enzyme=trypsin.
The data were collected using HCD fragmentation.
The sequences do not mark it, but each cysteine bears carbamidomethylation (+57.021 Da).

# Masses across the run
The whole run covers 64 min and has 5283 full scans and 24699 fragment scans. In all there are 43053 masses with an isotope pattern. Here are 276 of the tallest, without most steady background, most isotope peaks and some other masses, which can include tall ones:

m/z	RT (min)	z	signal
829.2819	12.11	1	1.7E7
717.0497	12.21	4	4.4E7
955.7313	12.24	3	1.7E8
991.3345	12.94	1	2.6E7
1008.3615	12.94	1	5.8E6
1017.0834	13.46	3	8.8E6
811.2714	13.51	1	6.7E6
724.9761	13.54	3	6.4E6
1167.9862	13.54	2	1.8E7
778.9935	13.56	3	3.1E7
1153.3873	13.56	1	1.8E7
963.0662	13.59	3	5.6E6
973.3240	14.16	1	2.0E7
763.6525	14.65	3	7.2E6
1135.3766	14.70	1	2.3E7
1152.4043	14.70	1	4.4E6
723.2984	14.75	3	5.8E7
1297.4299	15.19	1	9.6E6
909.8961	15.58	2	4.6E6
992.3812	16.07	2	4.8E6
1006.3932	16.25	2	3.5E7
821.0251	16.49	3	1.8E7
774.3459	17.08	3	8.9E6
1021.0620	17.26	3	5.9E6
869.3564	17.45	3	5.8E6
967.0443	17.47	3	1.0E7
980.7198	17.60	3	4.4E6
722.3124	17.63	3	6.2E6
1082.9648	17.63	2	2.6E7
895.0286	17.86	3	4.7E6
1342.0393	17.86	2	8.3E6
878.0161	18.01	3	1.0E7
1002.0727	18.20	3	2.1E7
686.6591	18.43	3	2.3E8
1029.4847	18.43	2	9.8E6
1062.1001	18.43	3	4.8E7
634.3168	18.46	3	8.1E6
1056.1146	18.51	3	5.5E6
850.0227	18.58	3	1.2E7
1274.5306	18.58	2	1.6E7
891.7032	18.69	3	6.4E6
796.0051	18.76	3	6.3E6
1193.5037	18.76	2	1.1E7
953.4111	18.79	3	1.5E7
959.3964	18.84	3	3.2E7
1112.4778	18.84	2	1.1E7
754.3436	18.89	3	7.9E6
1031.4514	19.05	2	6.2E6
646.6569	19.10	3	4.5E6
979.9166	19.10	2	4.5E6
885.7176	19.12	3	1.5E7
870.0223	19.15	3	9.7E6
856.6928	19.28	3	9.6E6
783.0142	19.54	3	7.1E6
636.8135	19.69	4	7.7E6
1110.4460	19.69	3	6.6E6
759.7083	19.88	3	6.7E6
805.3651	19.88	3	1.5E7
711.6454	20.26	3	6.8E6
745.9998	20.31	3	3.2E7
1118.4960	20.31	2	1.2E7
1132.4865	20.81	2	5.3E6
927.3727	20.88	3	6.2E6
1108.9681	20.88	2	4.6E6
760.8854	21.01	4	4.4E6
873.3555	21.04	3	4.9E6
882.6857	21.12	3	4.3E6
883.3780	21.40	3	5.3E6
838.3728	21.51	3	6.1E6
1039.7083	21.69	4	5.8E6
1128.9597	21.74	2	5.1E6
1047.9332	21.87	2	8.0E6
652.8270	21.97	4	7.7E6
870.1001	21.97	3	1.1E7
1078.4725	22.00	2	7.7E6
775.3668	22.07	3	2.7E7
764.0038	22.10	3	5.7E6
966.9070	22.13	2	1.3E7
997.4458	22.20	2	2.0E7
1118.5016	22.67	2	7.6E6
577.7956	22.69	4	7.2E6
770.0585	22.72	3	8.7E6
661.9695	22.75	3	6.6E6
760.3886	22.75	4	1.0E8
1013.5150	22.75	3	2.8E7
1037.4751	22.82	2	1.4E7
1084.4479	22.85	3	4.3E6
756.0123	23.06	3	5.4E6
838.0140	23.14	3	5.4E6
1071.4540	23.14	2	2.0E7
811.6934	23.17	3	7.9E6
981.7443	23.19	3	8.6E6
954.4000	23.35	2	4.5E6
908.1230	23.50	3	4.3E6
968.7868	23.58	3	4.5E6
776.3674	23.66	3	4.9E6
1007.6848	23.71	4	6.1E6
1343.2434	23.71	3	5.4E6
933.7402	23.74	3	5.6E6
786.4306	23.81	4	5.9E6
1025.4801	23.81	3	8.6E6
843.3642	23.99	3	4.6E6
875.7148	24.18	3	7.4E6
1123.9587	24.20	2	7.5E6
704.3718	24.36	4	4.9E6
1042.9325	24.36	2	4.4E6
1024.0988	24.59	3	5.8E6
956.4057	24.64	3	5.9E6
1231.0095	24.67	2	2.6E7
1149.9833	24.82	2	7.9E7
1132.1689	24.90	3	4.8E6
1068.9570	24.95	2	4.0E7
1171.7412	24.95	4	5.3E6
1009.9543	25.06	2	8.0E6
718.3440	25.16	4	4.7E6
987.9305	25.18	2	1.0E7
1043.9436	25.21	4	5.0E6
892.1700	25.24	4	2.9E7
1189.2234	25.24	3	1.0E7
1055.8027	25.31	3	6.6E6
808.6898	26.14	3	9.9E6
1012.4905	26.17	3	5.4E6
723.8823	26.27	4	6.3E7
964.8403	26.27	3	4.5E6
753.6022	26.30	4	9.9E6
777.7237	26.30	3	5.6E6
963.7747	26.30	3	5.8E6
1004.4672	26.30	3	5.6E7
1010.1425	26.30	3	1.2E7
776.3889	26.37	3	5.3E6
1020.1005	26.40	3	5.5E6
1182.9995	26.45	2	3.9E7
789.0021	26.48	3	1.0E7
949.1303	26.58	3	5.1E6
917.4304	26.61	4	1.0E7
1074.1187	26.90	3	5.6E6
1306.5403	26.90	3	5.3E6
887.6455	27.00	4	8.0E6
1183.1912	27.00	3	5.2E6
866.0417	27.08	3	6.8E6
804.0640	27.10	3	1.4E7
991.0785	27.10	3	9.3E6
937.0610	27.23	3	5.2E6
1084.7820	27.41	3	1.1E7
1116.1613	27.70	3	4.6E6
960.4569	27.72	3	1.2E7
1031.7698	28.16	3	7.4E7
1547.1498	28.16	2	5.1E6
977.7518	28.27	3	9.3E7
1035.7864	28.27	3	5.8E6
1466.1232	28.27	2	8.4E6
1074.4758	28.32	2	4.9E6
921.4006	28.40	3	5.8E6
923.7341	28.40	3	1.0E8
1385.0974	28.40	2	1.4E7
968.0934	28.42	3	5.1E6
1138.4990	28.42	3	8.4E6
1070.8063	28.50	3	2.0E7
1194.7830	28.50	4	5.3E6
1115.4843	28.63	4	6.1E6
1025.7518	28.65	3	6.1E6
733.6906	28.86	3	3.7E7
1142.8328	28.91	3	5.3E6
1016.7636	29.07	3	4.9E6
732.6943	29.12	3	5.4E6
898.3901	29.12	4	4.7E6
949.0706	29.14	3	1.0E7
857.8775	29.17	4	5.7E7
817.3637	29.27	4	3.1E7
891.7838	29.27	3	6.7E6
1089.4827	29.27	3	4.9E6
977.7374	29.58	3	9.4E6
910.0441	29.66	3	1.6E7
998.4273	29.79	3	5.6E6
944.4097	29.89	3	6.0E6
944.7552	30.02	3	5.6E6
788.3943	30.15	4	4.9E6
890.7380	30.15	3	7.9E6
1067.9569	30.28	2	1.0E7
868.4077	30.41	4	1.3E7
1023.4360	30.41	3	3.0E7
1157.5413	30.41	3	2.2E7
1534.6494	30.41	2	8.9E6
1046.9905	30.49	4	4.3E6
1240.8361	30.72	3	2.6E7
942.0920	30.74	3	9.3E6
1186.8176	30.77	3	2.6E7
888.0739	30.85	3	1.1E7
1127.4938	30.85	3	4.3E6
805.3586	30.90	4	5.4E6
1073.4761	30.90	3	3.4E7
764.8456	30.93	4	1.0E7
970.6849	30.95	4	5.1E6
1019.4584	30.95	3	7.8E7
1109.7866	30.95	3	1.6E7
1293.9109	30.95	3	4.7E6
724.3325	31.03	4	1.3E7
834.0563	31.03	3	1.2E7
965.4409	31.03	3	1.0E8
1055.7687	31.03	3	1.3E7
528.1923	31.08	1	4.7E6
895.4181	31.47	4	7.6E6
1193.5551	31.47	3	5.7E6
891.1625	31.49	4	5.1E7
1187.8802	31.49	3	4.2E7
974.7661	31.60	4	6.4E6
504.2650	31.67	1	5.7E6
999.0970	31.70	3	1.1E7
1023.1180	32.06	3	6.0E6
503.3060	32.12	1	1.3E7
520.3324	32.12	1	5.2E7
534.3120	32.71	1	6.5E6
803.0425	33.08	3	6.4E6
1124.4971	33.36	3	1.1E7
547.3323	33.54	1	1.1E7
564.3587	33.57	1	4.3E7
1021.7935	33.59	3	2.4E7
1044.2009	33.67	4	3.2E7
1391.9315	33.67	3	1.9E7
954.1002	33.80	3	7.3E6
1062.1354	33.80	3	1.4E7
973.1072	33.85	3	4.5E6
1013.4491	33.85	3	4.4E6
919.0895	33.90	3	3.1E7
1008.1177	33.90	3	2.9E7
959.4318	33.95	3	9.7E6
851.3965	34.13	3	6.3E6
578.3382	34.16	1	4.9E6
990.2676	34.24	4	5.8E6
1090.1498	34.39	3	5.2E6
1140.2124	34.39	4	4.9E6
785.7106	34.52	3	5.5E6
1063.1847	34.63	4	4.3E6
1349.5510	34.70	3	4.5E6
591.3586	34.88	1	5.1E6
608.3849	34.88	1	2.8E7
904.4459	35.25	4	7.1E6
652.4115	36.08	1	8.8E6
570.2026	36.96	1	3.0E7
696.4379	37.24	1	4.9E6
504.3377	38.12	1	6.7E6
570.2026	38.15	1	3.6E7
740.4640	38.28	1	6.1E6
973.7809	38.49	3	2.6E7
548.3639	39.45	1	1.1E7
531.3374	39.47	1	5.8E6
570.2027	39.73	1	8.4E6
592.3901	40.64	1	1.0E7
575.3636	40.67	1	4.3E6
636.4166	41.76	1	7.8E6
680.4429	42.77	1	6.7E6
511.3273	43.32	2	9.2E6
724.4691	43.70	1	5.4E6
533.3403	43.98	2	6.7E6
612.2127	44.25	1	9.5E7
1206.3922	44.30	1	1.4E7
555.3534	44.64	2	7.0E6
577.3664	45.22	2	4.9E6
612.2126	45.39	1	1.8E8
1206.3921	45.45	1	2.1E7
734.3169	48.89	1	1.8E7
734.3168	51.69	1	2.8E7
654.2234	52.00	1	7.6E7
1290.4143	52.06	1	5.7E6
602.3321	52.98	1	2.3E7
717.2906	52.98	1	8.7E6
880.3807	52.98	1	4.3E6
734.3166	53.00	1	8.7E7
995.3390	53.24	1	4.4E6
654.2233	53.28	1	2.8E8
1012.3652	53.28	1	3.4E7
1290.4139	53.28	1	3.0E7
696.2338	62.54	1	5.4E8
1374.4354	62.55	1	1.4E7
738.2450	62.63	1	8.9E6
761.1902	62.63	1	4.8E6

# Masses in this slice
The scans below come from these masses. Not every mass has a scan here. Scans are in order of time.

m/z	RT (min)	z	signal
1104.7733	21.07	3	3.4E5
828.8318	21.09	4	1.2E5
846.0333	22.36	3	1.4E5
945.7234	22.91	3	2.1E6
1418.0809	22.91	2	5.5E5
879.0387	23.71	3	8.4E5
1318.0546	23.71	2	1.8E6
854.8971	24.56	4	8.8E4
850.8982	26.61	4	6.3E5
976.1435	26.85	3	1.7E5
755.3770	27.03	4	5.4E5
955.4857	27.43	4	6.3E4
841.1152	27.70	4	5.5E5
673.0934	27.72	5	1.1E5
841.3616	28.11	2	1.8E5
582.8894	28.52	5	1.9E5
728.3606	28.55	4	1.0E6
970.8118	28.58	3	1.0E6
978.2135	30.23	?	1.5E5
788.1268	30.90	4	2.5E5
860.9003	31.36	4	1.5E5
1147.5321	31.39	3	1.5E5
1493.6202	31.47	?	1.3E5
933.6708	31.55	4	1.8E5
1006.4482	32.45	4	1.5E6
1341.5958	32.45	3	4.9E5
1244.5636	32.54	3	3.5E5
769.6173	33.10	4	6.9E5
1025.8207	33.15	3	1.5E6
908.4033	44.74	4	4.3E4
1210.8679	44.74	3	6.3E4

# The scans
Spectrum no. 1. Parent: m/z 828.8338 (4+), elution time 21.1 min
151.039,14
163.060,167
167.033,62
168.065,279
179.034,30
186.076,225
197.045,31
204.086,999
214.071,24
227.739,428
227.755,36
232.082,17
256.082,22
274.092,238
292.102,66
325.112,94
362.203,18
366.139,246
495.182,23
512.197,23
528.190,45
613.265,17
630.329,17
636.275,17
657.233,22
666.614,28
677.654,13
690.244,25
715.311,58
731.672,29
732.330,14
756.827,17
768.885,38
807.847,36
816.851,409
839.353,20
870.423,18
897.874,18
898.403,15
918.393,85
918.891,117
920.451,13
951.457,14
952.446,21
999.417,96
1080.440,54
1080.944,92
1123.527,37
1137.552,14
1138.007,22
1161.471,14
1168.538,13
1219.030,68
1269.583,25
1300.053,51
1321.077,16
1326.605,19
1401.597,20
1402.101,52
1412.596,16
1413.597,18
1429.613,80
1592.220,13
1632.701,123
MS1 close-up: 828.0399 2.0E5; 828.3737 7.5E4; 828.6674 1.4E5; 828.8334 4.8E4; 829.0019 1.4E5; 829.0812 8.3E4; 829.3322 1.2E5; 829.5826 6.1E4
Best match: FGTCSQLCNNTK carrying about 1882 Da of N-glycan of unsettled composition, taking the precursor as the M+1 isotope peak (90%)
Identified fragments: {"204.086": "oxonium HexNAc", "816.851": "Y1^2+", "168.065": "oxonium HexNAc-2H2O", "366.139": "oxonium HexHexNAc", "274.092": "oxonium NeuAc-H2O", "186.076": "oxonium HexNAc-H2O", "1632.701": "Y1", "918.891": "Y2^2+ 13C", "999.417": "Y3^2+", "1080.944": "Y4^2+ 13C", "918.393": "Y2^2+", "1429.613": "Y0", "292.102": "oxonium NeuAc", "715.311": "Y0^2+", "1080.440": "Y4^2+", "528.190": "oxonium Hex2HexNAc", "666.614": "Y3^3+", "512.197": "oxonium HexHexNAcFuc", "657.233": "oxonium HexHexNAcNeuAc", "362.203": "y3", "613.265": "y10^2+", "636.275": "y5", "732.330": "y6-NH3", "1161.471": "Y5^2+"}

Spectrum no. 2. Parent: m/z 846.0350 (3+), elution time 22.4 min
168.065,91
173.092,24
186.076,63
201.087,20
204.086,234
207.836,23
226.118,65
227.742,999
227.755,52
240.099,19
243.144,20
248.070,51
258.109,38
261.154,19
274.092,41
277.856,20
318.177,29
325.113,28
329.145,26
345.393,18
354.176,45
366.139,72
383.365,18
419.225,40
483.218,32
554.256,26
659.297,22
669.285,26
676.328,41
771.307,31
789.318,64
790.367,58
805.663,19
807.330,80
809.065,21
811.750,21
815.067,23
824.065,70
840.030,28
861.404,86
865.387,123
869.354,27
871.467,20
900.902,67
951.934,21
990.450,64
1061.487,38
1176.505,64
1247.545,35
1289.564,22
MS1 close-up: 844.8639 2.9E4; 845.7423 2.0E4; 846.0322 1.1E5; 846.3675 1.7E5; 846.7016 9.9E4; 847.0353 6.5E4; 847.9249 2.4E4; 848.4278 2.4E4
Best match: SCTQSATAPQQEADAEANQETGNK (99%)
Identified fragments: {"865.387": "y16^2+", "861.404": "y8", "807.330": "b8", "900.902": "y17^2+", "1176.505": "y11", "789.318": "b8-H2O", "990.450": "y9", "790.367": "y7", "248.070": "b2", "354.176": "int(PQQ)", "676.328": "y6", "419.225": "y4", "1061.487": "y10", "258.109": "int(ADA)", "1247.545": "y12", "483.218": "int(PQQE)", "318.177": "y3", "840.030": "p-H2O^3+", "669.285": "int(PQQEAD)", "329.145": "int(QEA)", "554.256": "int(PQQEA)", "659.297": "y6-NH3", "243.144": "y2-H2O", "261.154": "y2"}

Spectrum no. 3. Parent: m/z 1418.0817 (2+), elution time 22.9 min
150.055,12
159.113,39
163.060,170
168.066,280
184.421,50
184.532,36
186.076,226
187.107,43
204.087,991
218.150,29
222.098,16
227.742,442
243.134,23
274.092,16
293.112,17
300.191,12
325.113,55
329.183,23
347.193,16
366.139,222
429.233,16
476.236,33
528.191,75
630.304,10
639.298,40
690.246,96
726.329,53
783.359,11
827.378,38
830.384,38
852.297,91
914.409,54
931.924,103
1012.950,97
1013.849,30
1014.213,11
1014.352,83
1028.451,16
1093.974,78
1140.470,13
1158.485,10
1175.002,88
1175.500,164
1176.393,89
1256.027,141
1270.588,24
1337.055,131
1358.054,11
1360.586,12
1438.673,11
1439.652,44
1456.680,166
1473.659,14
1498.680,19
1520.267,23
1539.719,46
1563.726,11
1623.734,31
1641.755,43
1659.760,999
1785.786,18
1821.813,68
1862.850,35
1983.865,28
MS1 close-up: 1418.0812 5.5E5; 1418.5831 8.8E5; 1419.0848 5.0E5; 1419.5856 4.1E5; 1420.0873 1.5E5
Best match: SVLEN[+1378.4757]STSYEEAK (90%)
Identified fragments: {"1659.760": "Y1", "204.087": "oxonium HexNAc", "168.066": "oxonium HexNAc-2H2O", "186.076": "oxonium HexNAc-H2O", "366.139": "oxonium HexHexNAc", "1456.680": "Y0", "1175.500": "Y5^2+ 13C", "931.924": "Y2^2+", "1012.950": "Y3^2+", "1175.002": "Y5^2+", "1093.974": "Y4^2+", "528.191": "oxonium Hex2HexNAc", "914.409": "y8", "726.329": "y6", "187.107": "b2", "639.298": "y5", "159.113": "a2", "827.378": "y7", "830.384": "Y1^2+", "1862.850": "Y2", "476.236": "y4", "218.150": "y2", "1270.588": "y11", "243.134": "int(LE)", "329.183": "y3-H2O", "293.112": "int(YE)", "429.233": "b4", "347.193": "y3", "1028.451": "y9", "1140.470": "y10-NH3", "300.191": "b3", "630.304": "b6"}

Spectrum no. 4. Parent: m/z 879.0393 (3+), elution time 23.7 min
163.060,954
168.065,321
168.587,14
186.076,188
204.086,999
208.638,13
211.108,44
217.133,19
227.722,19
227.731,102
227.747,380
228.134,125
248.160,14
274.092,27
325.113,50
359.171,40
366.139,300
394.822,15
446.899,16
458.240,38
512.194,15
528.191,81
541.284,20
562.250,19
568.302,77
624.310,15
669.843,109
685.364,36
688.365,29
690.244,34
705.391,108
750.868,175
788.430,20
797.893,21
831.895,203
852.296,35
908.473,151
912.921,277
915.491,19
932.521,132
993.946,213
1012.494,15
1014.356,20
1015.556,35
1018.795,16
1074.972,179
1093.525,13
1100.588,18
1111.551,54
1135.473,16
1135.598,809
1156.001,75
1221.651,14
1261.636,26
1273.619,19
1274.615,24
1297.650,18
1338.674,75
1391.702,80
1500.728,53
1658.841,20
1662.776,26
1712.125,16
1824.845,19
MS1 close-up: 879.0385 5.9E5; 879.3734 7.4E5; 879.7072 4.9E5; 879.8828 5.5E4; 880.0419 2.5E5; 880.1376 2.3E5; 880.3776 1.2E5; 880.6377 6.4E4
Best match: VQPFNVTK with an N-glycan of about 1703 Da, composition not settled (90%)
Identified fragments: {"204.086": "oxonium HexNAc", "1135.598": "Y1", "168.065": "oxonium HexNAc-2H2O", "366.139": "oxonium HexHexNAc", "912.921": "Y5^2+", "831.895": "Y4^2+", "186.076": "oxonium HexNAc-H2O", "750.868": "Y3^2+", "932.521": "Y0", "228.134": "b2", "669.843": "Y2^2+", "705.391": "y6", "528.191": "oxonium Hex2HexNAc", "568.302": "Y1^2+", "1338.674": "Y2", "1500.728": "Y3", "211.108": "b2-NH3", "359.171": "int(PFN)", "458.240": "int(PFNV)", "685.364": "b6", "688.365": "y6-NH3", "1662.776": "Y4", "1824.845": "Y5", "446.899": "Y2^3+", "248.160": "y2"}

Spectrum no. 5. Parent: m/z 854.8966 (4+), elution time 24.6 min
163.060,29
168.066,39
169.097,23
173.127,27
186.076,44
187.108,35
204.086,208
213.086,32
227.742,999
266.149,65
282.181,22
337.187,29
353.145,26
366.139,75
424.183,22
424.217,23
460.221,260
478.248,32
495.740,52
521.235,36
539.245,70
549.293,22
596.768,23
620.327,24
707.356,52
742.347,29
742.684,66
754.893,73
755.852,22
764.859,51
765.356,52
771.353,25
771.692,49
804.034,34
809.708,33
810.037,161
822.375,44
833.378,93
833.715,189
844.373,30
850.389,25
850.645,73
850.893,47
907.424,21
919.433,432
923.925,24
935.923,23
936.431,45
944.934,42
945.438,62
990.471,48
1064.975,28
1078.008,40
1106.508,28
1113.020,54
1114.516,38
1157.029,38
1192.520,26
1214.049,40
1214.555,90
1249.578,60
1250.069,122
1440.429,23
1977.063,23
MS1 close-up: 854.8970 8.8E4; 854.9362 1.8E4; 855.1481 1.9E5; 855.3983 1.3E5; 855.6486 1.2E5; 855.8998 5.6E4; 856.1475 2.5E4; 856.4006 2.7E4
Best match: VSLGDSAQM[+15.9949]PSAHHGPQATPPAASDAPDSAATTEK (90%)
Identified fragments: {"919.433": "y9", "460.221": "y9^2+", "833.715": "b26^3+ 13C", "833.378": "b26^3+", "1214.555": "b25^2+ 13C", "850.645": "p-NH3^4+", "539.245": "int(PPAASD)", "742.684": "b23^3+ 13C", "266.149": "int(PPA)", "945.438": "b19^2+ 13C", "1249.578": "b26^2+", "1113.020": "b23^2+", "495.740": "y10^2+", "765.356": "y16^2+ 13C", "707.356": "y7", "764.859": "y16^2+", "771.692": "b24^3+ 13C", "990.471": "y10", "850.893": "y18^2+", "936.431": "b19-NH3^2+", "822.375": "y8", "944.934": "b19^2+", "1214.049": "b25^2+", "187.108": "b2", "809.708": "b25^3+", "478.248": "y4", "742.347": "b23^3+", "337.187": "int(PPAA)", "1106.508": "y34^3+", "1192.520": "y12", "771.353": "b24^3+", "850.389": "p-H2O^4+", "620.327": "y6", "935.923": "b19-H2O^2+", "424.217": "int(PPAAS)", "169.097": "b2-H2O", "596.768": "y12^2+", "549.293": "y5", "282.181": "b3-H2O", "755.852": "y16-H2O^2+"}

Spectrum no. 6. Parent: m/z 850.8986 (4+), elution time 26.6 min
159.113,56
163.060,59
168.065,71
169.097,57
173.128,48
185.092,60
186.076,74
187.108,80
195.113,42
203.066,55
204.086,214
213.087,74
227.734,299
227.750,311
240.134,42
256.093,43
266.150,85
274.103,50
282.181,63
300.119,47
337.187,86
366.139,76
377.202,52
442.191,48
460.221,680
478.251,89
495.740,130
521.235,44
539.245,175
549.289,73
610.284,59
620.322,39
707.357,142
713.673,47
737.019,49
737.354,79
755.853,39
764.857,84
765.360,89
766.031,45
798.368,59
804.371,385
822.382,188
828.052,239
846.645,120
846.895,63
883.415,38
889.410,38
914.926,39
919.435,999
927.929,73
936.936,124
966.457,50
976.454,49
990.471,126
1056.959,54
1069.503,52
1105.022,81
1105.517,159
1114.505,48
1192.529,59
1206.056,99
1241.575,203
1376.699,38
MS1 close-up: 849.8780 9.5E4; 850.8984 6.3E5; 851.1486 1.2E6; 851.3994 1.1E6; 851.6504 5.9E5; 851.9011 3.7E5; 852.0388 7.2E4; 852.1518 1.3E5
Compared with scan 5, the neutral mass is about 15.99 Da lighter. Recurring here: that scan's y7, y8, y9, y9^2+, y10, y10^2+, y12 and y16^2+. Moved by the same mass, divided by the ion's charge: that scan's b19^2+ to 936.936, b23^2+ to 1105.022, b23^3+ to 737.019, b24^3+ to 766.031, b25^2+ to 1206.056.
Best match: VSLGDSAQMPSAHHGPQATPPAASDAPDSAATTEK (90%)
Identified fragments: {"919.435": "y9", "460.221": "y9^2+", "804.371": "b25^3+", "828.052": "b26^3+", "1241.575": "b26^2+", "822.382": "y8", "539.245": "int(PPAASD)", "1105.517": "b23^2+ 13C", "707.357": "y7", "495.740": "y10^2+", "990.471": "y10", "936.936": "b19^2+", "846.645": "p-NH3^4+", "1206.056": "b25^2+", "765.360": "y16^2+ 13C", "478.251": "y4", "337.187": "int(PPAA)", "266.150": "int(PPA)", "764.857": "y16^2+", "1105.022": "b23^2+", "187.108": "b2", "737.354": "b23^3+ 13C", "213.087": "int(PD)", "927.929": "b19-H2O^2+", "549.289": "y5", "282.181": "b3-H2O", "846.895": "p-NH3^4+ 13C", "185.092": "int(PS)", "1192.529": "y12", "169.097": "b2-H2O", "159.113": "a2", "203.066": "int(DS)", "1069.503": "b22^2+", "377.202": "y3", "274.103": "int(DSA)", "737.019": "b23^3+", "976.454": "b20-H2O^2+", "442.191": "int(PAASD)", "300.119": "int(PDS)", "766.031": "b24^3+", "256.093": "int(DSA-H2O)", "195.113": "int(PP)", "240.134": "int(PAA)", "914.926": "y19^2+", "620.322": "y6", "755.853": "y16-H2O^2+", "889.410": "b9"}

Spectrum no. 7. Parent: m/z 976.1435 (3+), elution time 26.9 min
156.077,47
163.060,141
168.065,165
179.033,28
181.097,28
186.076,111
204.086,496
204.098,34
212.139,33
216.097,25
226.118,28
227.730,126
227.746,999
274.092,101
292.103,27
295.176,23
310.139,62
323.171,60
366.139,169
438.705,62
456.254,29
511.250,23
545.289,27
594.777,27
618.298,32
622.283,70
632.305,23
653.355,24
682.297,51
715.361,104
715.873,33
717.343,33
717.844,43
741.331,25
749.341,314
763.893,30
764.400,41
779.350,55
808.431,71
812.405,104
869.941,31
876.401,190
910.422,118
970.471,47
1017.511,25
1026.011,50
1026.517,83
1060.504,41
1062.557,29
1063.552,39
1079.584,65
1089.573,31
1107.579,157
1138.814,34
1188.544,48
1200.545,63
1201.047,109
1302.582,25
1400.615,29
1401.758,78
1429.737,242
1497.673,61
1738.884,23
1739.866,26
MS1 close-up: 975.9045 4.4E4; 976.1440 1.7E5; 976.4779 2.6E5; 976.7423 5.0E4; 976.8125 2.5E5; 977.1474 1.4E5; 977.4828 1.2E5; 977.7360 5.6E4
Best match: RPTTPGPTPTTPPQPPDPSQPPPGPM[+15.9949]QH (90%)
Identified fragments: {"749.341": "y14^2+", "1429.737": "b14", "876.401": "y8", "1107.579": "b11", "910.422": "y17^2+", "812.405": "y8-CH4SO", "1026.517": "b20^2+ 13C", "808.431": "b8", "622.283": "int(PPDPSQ)", "1079.584": "a11", "438.705": "y8^2+", "310.139": "int(PPD)", "1497.673": "y14", "323.171": "int(PPQ)", "779.350": "y7", "682.297": "y6", "1026.011": "b20^2+", "1188.544": "y11", "970.471": "p-NH3^3+", "156.077": "y1", "717.844": "y14-CH4SO^2+ 13C", "764.400": "b15^2+ 13C", "717.343": "y14-CH4SO^2+", "618.298": "y6-CH4SO", "869.941": "b17^2+", "1089.573": "b11-H2O", "763.893": "b15^2+", "456.254": "b4", "1400.615": "y13", "545.289": "b11-H2O^2+", "594.777": "y11^2+", "1738.884": "b17", "632.305": "int(PPQPPD)"}

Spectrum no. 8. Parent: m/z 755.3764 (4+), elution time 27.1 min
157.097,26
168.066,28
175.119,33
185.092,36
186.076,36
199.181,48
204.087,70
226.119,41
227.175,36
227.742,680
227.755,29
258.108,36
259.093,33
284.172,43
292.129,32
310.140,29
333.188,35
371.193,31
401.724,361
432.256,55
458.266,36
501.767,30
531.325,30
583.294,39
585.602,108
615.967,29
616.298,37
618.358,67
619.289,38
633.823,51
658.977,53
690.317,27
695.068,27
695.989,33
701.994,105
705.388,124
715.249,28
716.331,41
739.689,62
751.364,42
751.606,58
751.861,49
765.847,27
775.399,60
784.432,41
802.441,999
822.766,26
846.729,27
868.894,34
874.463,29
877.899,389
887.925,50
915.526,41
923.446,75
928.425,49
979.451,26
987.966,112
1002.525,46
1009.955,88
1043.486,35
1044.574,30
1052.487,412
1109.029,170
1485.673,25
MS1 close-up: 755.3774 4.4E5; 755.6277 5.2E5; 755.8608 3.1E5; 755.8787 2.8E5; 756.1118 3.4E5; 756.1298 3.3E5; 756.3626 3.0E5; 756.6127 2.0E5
Best match: SSTSQKPESKPETVSSNAEEIPSSVVASR (90%)
Identified fragments: {"802.441": "y8", "1052.487": "b20^2+", "401.724": "y8^2+", "1109.029": "b21^2+", "705.388": "y7", "987.966": "b19^2+", "701.994": "b20^3+", "923.446": "b18^2+", "618.358": "y6", "739.689": "b21^3+", "432.256": "y4", "658.977": "b19^3+", "887.925": "b17^2+", "784.432": "y8-H2O", "915.526": "y9", "616.298": "b18^3+ 13C", "458.266": "y9^2+", "258.108": "b3-H2O", "185.092": "int(PS)", "333.188": "y3", "259.093": "int(EE)", "175.119": "y1", "371.193": "int(PSSV)", "1044.574": "y10", "531.325": "y5", "615.967": "b18^3+", "979.451": "b19-NH3^2+", "157.097": "int(PS-CO)"}

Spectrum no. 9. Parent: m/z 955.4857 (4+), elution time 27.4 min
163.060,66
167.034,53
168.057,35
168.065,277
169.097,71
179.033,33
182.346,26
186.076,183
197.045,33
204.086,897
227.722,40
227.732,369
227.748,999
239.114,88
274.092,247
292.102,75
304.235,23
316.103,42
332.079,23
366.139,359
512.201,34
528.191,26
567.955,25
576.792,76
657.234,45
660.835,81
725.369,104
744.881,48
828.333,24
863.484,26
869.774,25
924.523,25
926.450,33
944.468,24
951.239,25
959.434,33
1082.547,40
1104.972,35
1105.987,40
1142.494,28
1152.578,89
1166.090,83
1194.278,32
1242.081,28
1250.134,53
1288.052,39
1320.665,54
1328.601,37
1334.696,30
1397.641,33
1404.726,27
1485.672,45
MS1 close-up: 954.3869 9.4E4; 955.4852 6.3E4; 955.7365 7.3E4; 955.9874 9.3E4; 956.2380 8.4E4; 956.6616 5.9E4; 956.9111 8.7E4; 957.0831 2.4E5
Best match: THPTPVPSEAAVPQRPVPEGDPAPAPAPASATPATSGHR (60%)
Identified fragments: {"725.369": "y7", "1152.578": "y12", "239.114": "b2", "1166.090": "b23^2+", "660.835": "y14^2+", "576.792": "y12^2+", "1320.665": "y14", "1250.134": "b25^2+", "744.881": "y16^2+", "1194.278": "y37^3+"}

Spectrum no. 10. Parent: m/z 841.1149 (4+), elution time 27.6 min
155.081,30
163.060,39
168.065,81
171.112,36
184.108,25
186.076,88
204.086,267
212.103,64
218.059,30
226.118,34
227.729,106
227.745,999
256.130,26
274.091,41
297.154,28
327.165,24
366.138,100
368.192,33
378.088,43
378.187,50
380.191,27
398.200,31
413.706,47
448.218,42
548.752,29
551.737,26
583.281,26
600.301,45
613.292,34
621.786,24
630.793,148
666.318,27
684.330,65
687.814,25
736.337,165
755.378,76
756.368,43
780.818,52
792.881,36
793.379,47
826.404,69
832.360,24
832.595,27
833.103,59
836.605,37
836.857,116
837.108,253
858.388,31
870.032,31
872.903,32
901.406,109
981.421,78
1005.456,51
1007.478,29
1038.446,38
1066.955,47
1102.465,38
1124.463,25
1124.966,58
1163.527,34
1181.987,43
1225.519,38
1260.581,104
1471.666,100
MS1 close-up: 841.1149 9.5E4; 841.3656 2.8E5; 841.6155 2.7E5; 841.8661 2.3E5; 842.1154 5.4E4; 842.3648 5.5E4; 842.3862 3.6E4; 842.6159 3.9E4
Best match: TPGAAASGAAASSNDGNCGCLPNPGTFEECHRK (99%)
Identified fragments: {"837.108": "p-NH3^4+ 13C", "736.337": "y12^2+", "630.793": "y10^2+", "836.857": "p-NH3^4+", "901.406": "y15^2+", "1260.581": "y10", "1471.666": "y12", "981.421": "y16^2+", "826.404": "b11", "684.330": "b9", "1124.966": "y19^2+ 13C", "1005.456": "y7", "1066.955": "y18^2+", "793.379": "y13^2+ 13C", "600.301": "y4", "378.088": "int(CGC)", "1038.446": "y17^2+", "836.605": "p-H2O^4+", "792.881": "y13^2+", "171.112": "a2", "1163.527": "y9", "226.118": "int(PGA)", "613.292": "b8", "368.192": "int(PGAAA)", "872.903": "y14^2+", "398.200": "b5", "858.388": "y6", "297.154": "int(PGAA)", "666.318": "b9-H2O", "380.191": "b5-H2O", "256.130": "b3", "583.281": "y4-NH3", "687.814": "y11^2+", "1124.463": "y19^2+", "327.165": "b4", "621.786": "y10-H2O^2+"}

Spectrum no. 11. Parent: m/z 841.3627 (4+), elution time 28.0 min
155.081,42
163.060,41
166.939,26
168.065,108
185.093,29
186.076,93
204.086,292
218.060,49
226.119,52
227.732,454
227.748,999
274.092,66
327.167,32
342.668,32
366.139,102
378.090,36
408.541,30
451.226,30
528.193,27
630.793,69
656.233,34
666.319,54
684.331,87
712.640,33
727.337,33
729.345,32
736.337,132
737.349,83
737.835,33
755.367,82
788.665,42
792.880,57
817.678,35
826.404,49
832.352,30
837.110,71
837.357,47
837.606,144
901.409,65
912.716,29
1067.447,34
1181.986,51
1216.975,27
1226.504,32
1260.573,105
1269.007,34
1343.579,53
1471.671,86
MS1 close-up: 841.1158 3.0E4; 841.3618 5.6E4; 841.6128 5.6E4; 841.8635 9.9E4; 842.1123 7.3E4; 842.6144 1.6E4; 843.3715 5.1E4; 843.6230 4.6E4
Against scan 10, this peptide measures about 0.99 Da heavier. The peaks in common include scan 10's b9, b11, y10, y10^2+, y12, y12^2+, y13^2+ and y15^2+. Moved by the same mass, divided by the ion's charge: that scan's y18^2+ to 1067.447.
Best match: TPGAAASGAAASSNDGN[+0.9840]CGCLPNPGTFEECHRK (80%); or TPGAAASGAAASSN[+0.9840]DGNCGCLPNPGTFEECHRK (10%)
Identified fragments for the first candidate: {"837.606": "p-NH3^4+ 13C2", "736.337": "y12^2+", "1260.573": "y10", "684.331": "b9", "1471.671": "y12", "737.349": "b10-H2O", "755.367": "b10", "837.110": "p-NH3^4+", "630.793": "y10^2+", "901.409": "y15^2+", "792.880": "y13^2+", "666.319": "b9-H2O", "226.119": "int(PGA)", "1181.986": "y20^2+", "826.404": "b11", "837.357": "p-NH3^4+ 13C", "378.090": "int(CGC)", "1067.447": "y18^2+", "1269.007": "y22^2+", "727.337": "y12-H2O^2+", "729.345": "y5", "327.167": "b4", "451.226": "b6-H2O", "1216.975": "y21-NH3^2+"}

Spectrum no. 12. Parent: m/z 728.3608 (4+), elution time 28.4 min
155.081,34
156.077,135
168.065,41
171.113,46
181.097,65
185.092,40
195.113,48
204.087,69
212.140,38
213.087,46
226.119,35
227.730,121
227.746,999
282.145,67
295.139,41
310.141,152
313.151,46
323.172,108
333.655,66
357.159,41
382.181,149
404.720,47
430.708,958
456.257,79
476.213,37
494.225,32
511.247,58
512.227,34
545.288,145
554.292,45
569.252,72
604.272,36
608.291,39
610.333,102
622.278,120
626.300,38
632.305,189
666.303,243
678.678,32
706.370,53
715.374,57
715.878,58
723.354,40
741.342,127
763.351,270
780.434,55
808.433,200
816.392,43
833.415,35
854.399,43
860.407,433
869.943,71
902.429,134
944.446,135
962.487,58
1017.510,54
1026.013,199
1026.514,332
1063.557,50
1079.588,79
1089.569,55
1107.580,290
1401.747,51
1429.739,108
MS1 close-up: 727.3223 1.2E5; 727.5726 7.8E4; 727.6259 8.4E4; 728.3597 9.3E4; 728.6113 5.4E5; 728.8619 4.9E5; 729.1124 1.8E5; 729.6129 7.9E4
Compared with scan 7, the neutral mass is about 15.99 Da lighter. Recurring here: scan 7's b4, b8, b11, b14, b17^2+, b20^2+ and y1. Moved by the same mass, divided by the ion's charge: that scan's y6 to 666.303, y7 to 763.351, y8 to 860.407, y8^2+ to 430.708, y14^2+ to 741.342.
Best match: RPTTPGPTPTTPPQPPDPSQPPPGPMQH (90%)
Identified fragments: {"430.708": "y8^2+", "860.407": "y8", "1026.514": "b20^2+ 13C", "1107.580": "b11", "763.351": "y7", "666.303": "y6", "808.433": "b8", "1026.013": "b20^2+", "632.305": "int(PPQPPD)", "310.141": "int(PPD)", "382.181": "y7^2+", "545.288": "b11-H2O^2+", "944.446": "y18-NH3^2+", "156.077": "y1", "902.429": "y17^2+", "741.342": "y14^2+", "323.172": "int(PPQ)", "1429.739": "b14", "610.333": "b6", "456.257": "b4", "1079.588": "a11", "569.252": "y5", "869.943": "b17^2+", "333.655": "y6^2+", "715.878": "b14^2+ 13C", "715.374": "b14^2+", "780.434": "a8", "1089.569": "b11-H2O", "1017.510": "b20-NH3^2+", "706.370": "b14-H2O^2+", "1401.747": "a14", "195.113": "int(PP)", "404.720": "b8^2+", "313.151": "int(PSQ)", "213.087": "int(PD)", "554.292": "b11^2+", "357.159": "int(PMQ)", "295.139": "int(PSQ-H2O)", "185.092": "int(PS)", "608.291": "int(PPGPMQ)", "226.119": "int(PQ)", "155.081": "int(PG)", "512.227": "y4", "494.225": "int(PPDPS)"}

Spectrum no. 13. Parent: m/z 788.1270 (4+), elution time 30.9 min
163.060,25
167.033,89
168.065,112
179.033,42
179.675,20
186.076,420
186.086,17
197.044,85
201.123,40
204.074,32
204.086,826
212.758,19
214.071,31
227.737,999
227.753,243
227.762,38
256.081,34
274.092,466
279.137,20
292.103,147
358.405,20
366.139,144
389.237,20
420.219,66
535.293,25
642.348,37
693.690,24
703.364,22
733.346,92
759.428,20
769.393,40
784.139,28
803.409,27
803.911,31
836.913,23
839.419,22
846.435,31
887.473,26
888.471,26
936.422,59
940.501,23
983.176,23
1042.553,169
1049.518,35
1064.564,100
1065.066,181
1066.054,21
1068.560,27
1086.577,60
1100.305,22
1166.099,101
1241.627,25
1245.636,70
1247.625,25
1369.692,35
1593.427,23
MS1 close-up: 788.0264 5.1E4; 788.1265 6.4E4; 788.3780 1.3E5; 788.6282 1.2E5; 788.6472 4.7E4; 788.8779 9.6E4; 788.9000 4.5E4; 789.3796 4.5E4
Best match: no peptide assigned

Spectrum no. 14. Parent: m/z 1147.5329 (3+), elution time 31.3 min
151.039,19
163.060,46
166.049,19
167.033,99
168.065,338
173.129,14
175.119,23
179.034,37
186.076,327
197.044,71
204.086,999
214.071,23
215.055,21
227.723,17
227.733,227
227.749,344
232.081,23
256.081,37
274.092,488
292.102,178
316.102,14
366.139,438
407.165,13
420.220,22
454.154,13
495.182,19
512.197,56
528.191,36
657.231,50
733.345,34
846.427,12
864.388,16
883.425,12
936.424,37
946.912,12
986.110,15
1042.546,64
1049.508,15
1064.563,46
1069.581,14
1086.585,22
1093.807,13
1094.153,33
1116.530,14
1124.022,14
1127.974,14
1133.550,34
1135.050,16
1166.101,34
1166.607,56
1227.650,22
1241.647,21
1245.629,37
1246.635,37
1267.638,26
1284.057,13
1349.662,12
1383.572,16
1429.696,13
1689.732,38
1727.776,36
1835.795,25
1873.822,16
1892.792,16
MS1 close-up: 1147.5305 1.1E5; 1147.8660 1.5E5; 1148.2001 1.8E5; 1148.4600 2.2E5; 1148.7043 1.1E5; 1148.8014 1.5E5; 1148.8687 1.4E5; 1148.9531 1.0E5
Best match: none found

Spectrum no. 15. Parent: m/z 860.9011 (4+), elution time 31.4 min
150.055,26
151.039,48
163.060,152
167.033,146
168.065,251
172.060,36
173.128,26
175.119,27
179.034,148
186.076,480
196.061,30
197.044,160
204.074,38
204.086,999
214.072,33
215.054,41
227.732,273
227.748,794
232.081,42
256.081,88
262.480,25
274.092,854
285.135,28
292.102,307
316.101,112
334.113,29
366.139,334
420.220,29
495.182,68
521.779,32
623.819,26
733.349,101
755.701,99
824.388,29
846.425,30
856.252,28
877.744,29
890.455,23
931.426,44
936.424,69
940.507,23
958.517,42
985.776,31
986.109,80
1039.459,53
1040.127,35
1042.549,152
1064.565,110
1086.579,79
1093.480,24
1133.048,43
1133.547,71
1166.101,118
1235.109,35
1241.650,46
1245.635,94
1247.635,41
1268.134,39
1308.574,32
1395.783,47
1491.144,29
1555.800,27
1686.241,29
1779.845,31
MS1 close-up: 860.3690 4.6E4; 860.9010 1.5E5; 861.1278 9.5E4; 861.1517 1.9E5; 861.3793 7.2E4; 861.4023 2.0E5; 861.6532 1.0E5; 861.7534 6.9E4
Best match: TVLTGTSVQAQPVLPTDSASR, carrying O-linked sugar of composition HexNAc2Hex2NeuAc2 (+1312.455 Da) at an undetermined site (90%)
Identified fragments: {"204.086": "oxonium HexNAc", "274.092": "oxonium NeuAc-H2O", "186.076": "oxonium HexNAc-H2O", "366.139": "oxonium HexHexNAc", "292.102": "oxonium NeuAc", "168.065": "oxonium HexNAc-2H2O", "1042.549": "y10", "1166.101": "Y1^2+", "1064.565": "Y0^2+", "733.349": "y7", "1086.579": "b11", "1395.783": "b14", "1241.650": "y12", "958.517": "b10", "521.779": "y10^2+", "846.425": "y8", "420.220": "y4", "175.119": "y1", "1555.800": "y15", "173.128": "a2", "940.507": "b10-H2O"}

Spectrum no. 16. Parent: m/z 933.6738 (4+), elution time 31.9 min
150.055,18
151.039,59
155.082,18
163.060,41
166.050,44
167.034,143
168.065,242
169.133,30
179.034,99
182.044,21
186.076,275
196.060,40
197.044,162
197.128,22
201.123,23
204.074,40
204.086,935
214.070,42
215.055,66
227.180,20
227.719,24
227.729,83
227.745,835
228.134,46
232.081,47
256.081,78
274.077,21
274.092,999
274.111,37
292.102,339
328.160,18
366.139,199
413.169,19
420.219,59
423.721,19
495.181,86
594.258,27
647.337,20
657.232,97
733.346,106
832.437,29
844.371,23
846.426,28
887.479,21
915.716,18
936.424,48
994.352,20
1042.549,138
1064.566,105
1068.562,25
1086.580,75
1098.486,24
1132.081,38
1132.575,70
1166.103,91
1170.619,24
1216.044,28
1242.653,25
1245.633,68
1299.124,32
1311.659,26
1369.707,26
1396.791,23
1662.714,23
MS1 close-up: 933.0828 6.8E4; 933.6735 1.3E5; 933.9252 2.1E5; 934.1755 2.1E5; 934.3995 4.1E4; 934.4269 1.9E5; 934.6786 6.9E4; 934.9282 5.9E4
Best match: TVLTGTSVQAQPVLPTDSASR with O-linked sugar of composition HexNAc2Hex2NeuAc3 (+1603.551 Da) (unlocalised) (90%)
Identified fragments: {"274.092": "oxonium NeuAc-H2O", "204.086": "oxonium HexNAc", "292.102": "oxonium NeuAc", "186.076": "oxonium HexNAc-H2O", "168.065": "oxonium HexNAc-2H2O", "366.139": "oxonium HexHexNAc", "1042.549": "y10", "733.346": "y7", "1064.566": "Y0^2+", "657.232": "oxonium HexHexNAcNeuAc", "1166.103": "Y1^2+", "1086.580": "b11", "420.219": "y4", "228.134": "int(VQ)", "169.133": "int(PV-CO)", "846.426": "y8", "1369.707": "y13", "1068.562": "b11-H2O", "1170.619": "y11", "201.123": "b2", "197.128": "int(PV)", "887.479": "b9", "423.721": "y8^2+", "328.160": "int(QAQ)"}

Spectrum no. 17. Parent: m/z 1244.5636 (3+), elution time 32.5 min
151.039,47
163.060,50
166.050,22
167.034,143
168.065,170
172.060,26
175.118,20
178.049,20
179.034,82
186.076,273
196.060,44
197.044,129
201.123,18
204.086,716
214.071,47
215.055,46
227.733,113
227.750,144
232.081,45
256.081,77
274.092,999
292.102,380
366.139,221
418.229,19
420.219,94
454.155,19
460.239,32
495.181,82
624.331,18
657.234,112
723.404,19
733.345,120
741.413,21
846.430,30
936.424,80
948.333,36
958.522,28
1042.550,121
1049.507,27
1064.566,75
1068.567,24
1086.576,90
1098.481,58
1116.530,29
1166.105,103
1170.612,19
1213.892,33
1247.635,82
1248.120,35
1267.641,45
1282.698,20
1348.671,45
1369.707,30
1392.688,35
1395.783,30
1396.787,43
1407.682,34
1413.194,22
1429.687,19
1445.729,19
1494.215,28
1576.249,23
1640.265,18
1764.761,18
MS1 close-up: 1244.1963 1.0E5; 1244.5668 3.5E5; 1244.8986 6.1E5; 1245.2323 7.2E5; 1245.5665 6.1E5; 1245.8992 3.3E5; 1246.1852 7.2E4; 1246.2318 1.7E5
Best match: TVLTGTSVQAQPVLPTDSASR and O-linked sugar of composition HexNAc2Hex2NeuAc3 (+1603.551 Da), position not fixed by the fragments (90%)
Identified fragments: {"274.092": "oxonium NeuAc-H2O", "204.086": "oxonium HexNAc", "292.102": "oxonium NeuAc", "186.076": "oxonium HexNAc-H2O", "366.139": "oxonium HexHexNAc", "168.065": "oxonium HexNAc-2H2O", "1042.550": "y10", "733.345": "y7", "657.234": "oxonium HexHexNAcNeuAc", "1166.105": "Y1^2+", "420.219": "y4", "1086.576": "b11", "1064.566": "Y0^2+", "1396.787": "b14 13C", "1369.707": "y13", "846.430": "y8", "1395.783": "b14", "958.522": "b10", "1068.567": "b11-H2O", "741.413": "b8-H2O", "1282.698": "b13", "175.118": "y1", "1170.612": "y11", "201.123": "b2"}

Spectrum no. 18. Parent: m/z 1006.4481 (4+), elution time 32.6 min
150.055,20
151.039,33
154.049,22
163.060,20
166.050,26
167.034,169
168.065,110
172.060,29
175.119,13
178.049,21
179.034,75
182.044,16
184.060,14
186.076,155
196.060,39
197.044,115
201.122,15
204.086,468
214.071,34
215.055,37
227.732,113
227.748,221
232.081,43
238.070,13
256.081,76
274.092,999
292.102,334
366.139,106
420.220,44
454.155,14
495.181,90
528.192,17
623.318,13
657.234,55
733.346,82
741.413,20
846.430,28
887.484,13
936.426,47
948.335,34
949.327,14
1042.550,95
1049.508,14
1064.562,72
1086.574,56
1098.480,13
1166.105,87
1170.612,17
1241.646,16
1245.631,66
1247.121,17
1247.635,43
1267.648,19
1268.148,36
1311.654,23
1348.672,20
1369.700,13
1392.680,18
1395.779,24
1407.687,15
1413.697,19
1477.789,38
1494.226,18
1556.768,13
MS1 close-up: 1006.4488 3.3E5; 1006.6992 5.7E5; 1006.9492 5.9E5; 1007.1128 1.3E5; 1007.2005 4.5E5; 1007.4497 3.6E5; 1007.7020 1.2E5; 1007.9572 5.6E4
Best match: TVLTGTSVQAQPVLPTDSASR with O-linked sugar of composition HexNAc2Hex2NeuAc4 (+1894.646 Da); the site is not settled (90%)
Identified fragments: {"274.092": "oxonium NeuAc-H2O", "204.086": "oxonium HexNAc", "292.102": "oxonium NeuAc", "186.076": "oxonium HexNAc-H2O", "168.065": "oxonium HexNAc-2H2O", "366.139": "oxonium HexHexNAc", "1042.550": "y10", "1166.105": "Y1^2+", "733.346": "y7", "1064.562": "Y0^2+", "1086.574": "b11", "657.234": "oxonium HexHexNAcNeuAc", "420.220": "y4", "846.430": "y8", "1395.779": "b14", "741.413": "b8-H2O", "1170.612": "y11", "528.192": "oxonium Hex2HexNAc", "1241.646": "y12", "201.122": "b2", "1369.700": "y13", "175.119": "y1", "887.484": "b9"}

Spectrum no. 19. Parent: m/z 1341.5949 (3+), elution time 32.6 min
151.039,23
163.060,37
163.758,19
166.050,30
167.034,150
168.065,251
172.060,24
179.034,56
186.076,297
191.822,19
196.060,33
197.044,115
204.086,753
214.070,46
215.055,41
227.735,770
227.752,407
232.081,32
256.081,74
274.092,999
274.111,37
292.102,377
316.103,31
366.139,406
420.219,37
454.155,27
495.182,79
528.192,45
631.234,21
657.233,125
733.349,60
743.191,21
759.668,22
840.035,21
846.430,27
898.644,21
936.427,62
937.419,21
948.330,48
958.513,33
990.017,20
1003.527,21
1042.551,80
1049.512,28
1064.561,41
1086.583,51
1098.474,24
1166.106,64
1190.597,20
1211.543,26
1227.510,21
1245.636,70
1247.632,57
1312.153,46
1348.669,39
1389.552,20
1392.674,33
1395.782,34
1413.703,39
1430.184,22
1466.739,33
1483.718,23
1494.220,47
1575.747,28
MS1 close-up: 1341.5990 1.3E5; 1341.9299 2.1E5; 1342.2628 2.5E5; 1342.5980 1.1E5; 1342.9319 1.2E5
Best match: unassigned

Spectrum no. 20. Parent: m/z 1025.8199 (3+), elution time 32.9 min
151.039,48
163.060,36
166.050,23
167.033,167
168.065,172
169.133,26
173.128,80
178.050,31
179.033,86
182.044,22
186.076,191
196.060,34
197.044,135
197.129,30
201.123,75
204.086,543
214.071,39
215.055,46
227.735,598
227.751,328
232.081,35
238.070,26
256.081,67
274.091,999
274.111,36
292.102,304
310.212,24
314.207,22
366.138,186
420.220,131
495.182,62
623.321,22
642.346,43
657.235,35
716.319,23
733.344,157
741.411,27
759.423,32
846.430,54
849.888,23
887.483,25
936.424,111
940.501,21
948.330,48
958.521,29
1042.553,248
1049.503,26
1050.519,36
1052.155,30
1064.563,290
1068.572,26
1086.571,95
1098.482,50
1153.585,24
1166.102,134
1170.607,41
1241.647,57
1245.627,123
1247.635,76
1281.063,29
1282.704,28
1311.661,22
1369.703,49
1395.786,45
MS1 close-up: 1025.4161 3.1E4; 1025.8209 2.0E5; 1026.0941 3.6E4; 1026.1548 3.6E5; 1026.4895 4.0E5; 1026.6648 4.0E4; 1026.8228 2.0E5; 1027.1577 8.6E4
Best match: TVLTGTSVQAQPVLPTDSASR with O-linked sugar of composition HexNAc1Hex1NeuAc2 (+947.323 Da) (unlocalised) (90%)
Identified fragments: {"274.091": "oxonium NeuAc-H2O", "204.086": "oxonium HexNAc", "292.102": "oxonium NeuAc", "1064.563": "Y0^2+", "1042.553": "y10", "186.076": "oxonium HexNAc-H2O", "366.138": "oxonium HexHexNAc", "168.065": "oxonium HexNAc-2H2O", "733.344": "y7", "1166.102": "Y1^2+", "420.220": "y4", "1086.571": "b11", "173.128": "a2", "201.123": "b2", "1241.647": "y12", "846.430": "y8", "1369.703": "y13", "1395.786": "b14", "642.346": "b7-H2O", "1170.607": "y11", "657.235": "oxonium HexHexNAcNeuAc", "759.423": "b8", "197.129": "int(PV)", "958.521": "b10", "1282.704": "b13", "741.411": "b8-H2O", "1068.572": "b11-H2O", "169.133": "int(PV-CO)", "887.483": "b9", "310.212": "int(PVL)", "1153.585": "y11-NH3", "716.319": "y7-NH3", "314.207": "b3", "940.501": "b10-H2O"}

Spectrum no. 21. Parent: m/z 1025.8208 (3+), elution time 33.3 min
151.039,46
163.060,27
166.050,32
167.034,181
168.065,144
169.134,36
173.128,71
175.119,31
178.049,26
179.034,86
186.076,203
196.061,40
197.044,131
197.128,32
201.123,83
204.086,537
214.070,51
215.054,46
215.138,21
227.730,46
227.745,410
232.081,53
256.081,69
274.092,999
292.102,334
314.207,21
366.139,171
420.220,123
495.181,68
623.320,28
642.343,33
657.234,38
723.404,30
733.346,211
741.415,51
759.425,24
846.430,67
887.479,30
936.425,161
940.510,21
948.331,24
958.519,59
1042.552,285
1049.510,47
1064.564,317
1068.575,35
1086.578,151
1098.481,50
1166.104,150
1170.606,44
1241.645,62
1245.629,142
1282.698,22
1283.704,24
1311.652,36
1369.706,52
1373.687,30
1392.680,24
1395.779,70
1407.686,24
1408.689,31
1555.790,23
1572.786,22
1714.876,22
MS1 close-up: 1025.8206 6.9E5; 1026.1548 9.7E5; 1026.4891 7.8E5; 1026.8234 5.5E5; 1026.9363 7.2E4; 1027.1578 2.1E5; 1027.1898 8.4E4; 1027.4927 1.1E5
Best match: TVLTGTSVQAQPVLPTDSASR + O-linked sugar of composition HexNAc1Hex1NeuAc2 (+947.323 Da) (site open) (90%)
Identified fragments: {"274.092": "oxonium NeuAc-H2O", "204.086": "oxonium HexNAc", "292.102": "oxonium NeuAc", "1064.564": "Y0^2+", "1042.552": "y10", "733.346": "y7", "186.076": "oxonium HexNAc-H2O", "366.139": "oxonium HexHexNAc", "1086.578": "b11", "1166.104": "Y1^2+", "168.065": "oxonium HexNAc-2H2O", "420.220": "y4", "201.123": "b2", "173.128": "a2", "1395.779": "b14", "846.430": "y8", "1241.645": "y12", "958.519": "b10", "1369.706": "y13", "741.415": "b8-H2O", "1170.606": "y11", "657.234": "oxonium HexHexNAcNeuAc", "169.134": "int(PV-CO)", "1068.575": "b11-H2O", "642.343": "b7-H2O", "197.128": "int(PV)", "175.119": "y1", "887.479": "b9", "1283.704": "b13 13C", "759.425": "b8", "1282.698": "b13", "940.510": "b10-H2O", "215.138": "int(LT)", "314.207": "b3"}

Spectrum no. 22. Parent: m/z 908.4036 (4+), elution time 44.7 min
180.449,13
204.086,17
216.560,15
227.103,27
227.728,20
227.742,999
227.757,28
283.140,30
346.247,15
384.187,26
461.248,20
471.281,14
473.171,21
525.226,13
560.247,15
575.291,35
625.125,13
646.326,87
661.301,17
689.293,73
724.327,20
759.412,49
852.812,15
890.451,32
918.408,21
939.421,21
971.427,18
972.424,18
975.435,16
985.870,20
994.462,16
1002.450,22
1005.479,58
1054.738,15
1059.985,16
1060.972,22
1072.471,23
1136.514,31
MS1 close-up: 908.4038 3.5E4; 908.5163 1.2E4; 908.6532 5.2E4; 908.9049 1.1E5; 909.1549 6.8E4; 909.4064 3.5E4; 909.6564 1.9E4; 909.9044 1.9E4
Best match: CSLQAEPGQTPESQGGPAPEMDNLMDMLANTQGR (90%)
Identified fragments: {"646.326": "y6", "689.293": "b6", "1005.479": "y9", "759.412": "y7", "575.291": "y5", "890.451": "y8", "1136.514": "y10", "283.140": "int(PGQ)", "384.187": "int(PGQT)", "1072.471": "b10", "1002.450": "y18^2+", "918.408": "y16^2+", "473.171": "int(PEMD)", "461.248": "y4", "971.427": "b9", "972.424": "b9 13C", "661.301": "a6", "560.247": "b5"}

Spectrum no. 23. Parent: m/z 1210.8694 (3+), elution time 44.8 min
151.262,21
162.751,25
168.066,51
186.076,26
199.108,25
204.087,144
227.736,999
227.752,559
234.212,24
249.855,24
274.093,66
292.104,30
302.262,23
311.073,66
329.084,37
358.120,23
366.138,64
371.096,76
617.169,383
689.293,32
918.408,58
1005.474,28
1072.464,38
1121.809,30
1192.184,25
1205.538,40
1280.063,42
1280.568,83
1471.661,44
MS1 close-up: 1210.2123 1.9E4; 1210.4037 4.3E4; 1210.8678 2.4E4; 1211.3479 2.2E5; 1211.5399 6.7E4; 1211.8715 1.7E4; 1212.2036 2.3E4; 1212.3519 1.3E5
Same neutral mass as scan 22, in a different charge state and at about the same time. Shared peaks include scan 22's b6, b10, y9 and y16^2+.
Best match: CSLQAEPGQTPESQGGPAPEMDNLMDMLANTQGR (60%)
Identified fragments: {"1280.568": "b12-H2O", "918.408": "y16^2+", "1471.661": "y28^2+", "1280.063": "y24^2+", "1072.464": "b10", "689.293": "b6", "1005.474": "y9"}

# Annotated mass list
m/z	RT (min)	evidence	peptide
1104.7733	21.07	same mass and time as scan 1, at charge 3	FGTCSQLCNNTK plus an N-glycan near 1882 Da; its composition is open, taking the precursor as the M+1 isotope peak
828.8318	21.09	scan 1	FGTCSQLCNNTK plus an N-glycan near 1882 Da; its composition is open, taking the precursor as the M+1 isotope peak
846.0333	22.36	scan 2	SCTQSATAPQQEADAEANQETGNK
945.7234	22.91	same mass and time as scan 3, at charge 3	SVLEN[+1378.4757]STSYEEAK
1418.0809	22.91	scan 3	SVLEN[+1378.4757]STSYEEAK
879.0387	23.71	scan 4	VQPFNVTK with an N-glycan of about 1703 Da, composition not settled
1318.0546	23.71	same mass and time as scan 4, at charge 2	VQPFNVTK with an N-glycan of about 1703 Da, composition not settled
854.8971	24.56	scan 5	VSLGDSAQM[+15.9949]PSAHHGPQATPPAASDAPDSAATTEK
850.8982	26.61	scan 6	VSLGDSAQMPSAHHGPQATPPAASDAPDSAATTEK
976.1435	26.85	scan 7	RPTTPGPTPTTPPQPPDPSQPPPGPM[+15.9949]QH
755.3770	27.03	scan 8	SSTSQKPESKPETVSSNAEEIPSSVVASR
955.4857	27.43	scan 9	THPTPVPSEAAVPQRPVPEGDPAPAPAPASATPATSGHR (uncertain)
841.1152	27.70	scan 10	TPGAAASGAAASSNDGNCGCLPNPGTFEECHRK
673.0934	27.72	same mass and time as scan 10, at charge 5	TPGAAASGAAASSNDGNCGCLPNPGTFEECHRK
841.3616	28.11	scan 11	TPGAAASGAAASSNDGN[+0.9840]CGCLPNPGTFEECHRK (site uncertain)
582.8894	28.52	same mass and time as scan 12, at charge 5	RPTTPGPTPTTPPQPPDPSQPPPGPMQH
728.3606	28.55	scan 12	RPTTPGPTPTTPPQPPDPSQPPPGPMQH
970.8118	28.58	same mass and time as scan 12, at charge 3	RPTTPGPTPTTPPQPPDPSQPPPGPMQH
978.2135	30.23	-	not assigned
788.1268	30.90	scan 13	not assigned
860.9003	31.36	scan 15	TVLTGTSVQAQPVLPTDSASR with O-linked sugar of composition HexNAc2Hex2NeuAc2 (+1312.455 Da); the site is not settled
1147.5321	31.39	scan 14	not assigned
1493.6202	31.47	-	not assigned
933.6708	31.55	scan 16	TVLTGTSVQAQPVLPTDSASR with O-linked sugar of composition HexNAc2Hex2NeuAc3 (+1603.551 Da); the site is not settled
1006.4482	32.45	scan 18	TVLTGTSVQAQPVLPTDSASR with O-linked sugar of composition HexNAc2Hex2NeuAc4 (+1894.646 Da) (unlocalised)
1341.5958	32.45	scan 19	not assigned
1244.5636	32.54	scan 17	TVLTGTSVQAQPVLPTDSASR and O-linked sugar of composition HexNAc2Hex2NeuAc3 (+1603.551 Da), position not fixed by the fragments
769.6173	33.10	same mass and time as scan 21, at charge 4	TVLTGTSVQAQPVLPTDSASR with O-linked sugar of composition HexNAc1Hex1NeuAc2 (+947.323 Da) (unlocalised)
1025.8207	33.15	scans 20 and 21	TVLTGTSVQAQPVLPTDSASR, carrying O-linked sugar of composition HexNAc1Hex1NeuAc2 (+947.323 Da) at an undetermined site
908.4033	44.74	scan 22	CSLQAEPGQTPESQGGPAPEMDNLMDMLANTQGR
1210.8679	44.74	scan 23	CSLQAEPGQTPESQGGPAPEMDNLMDMLANTQGR (uncertain)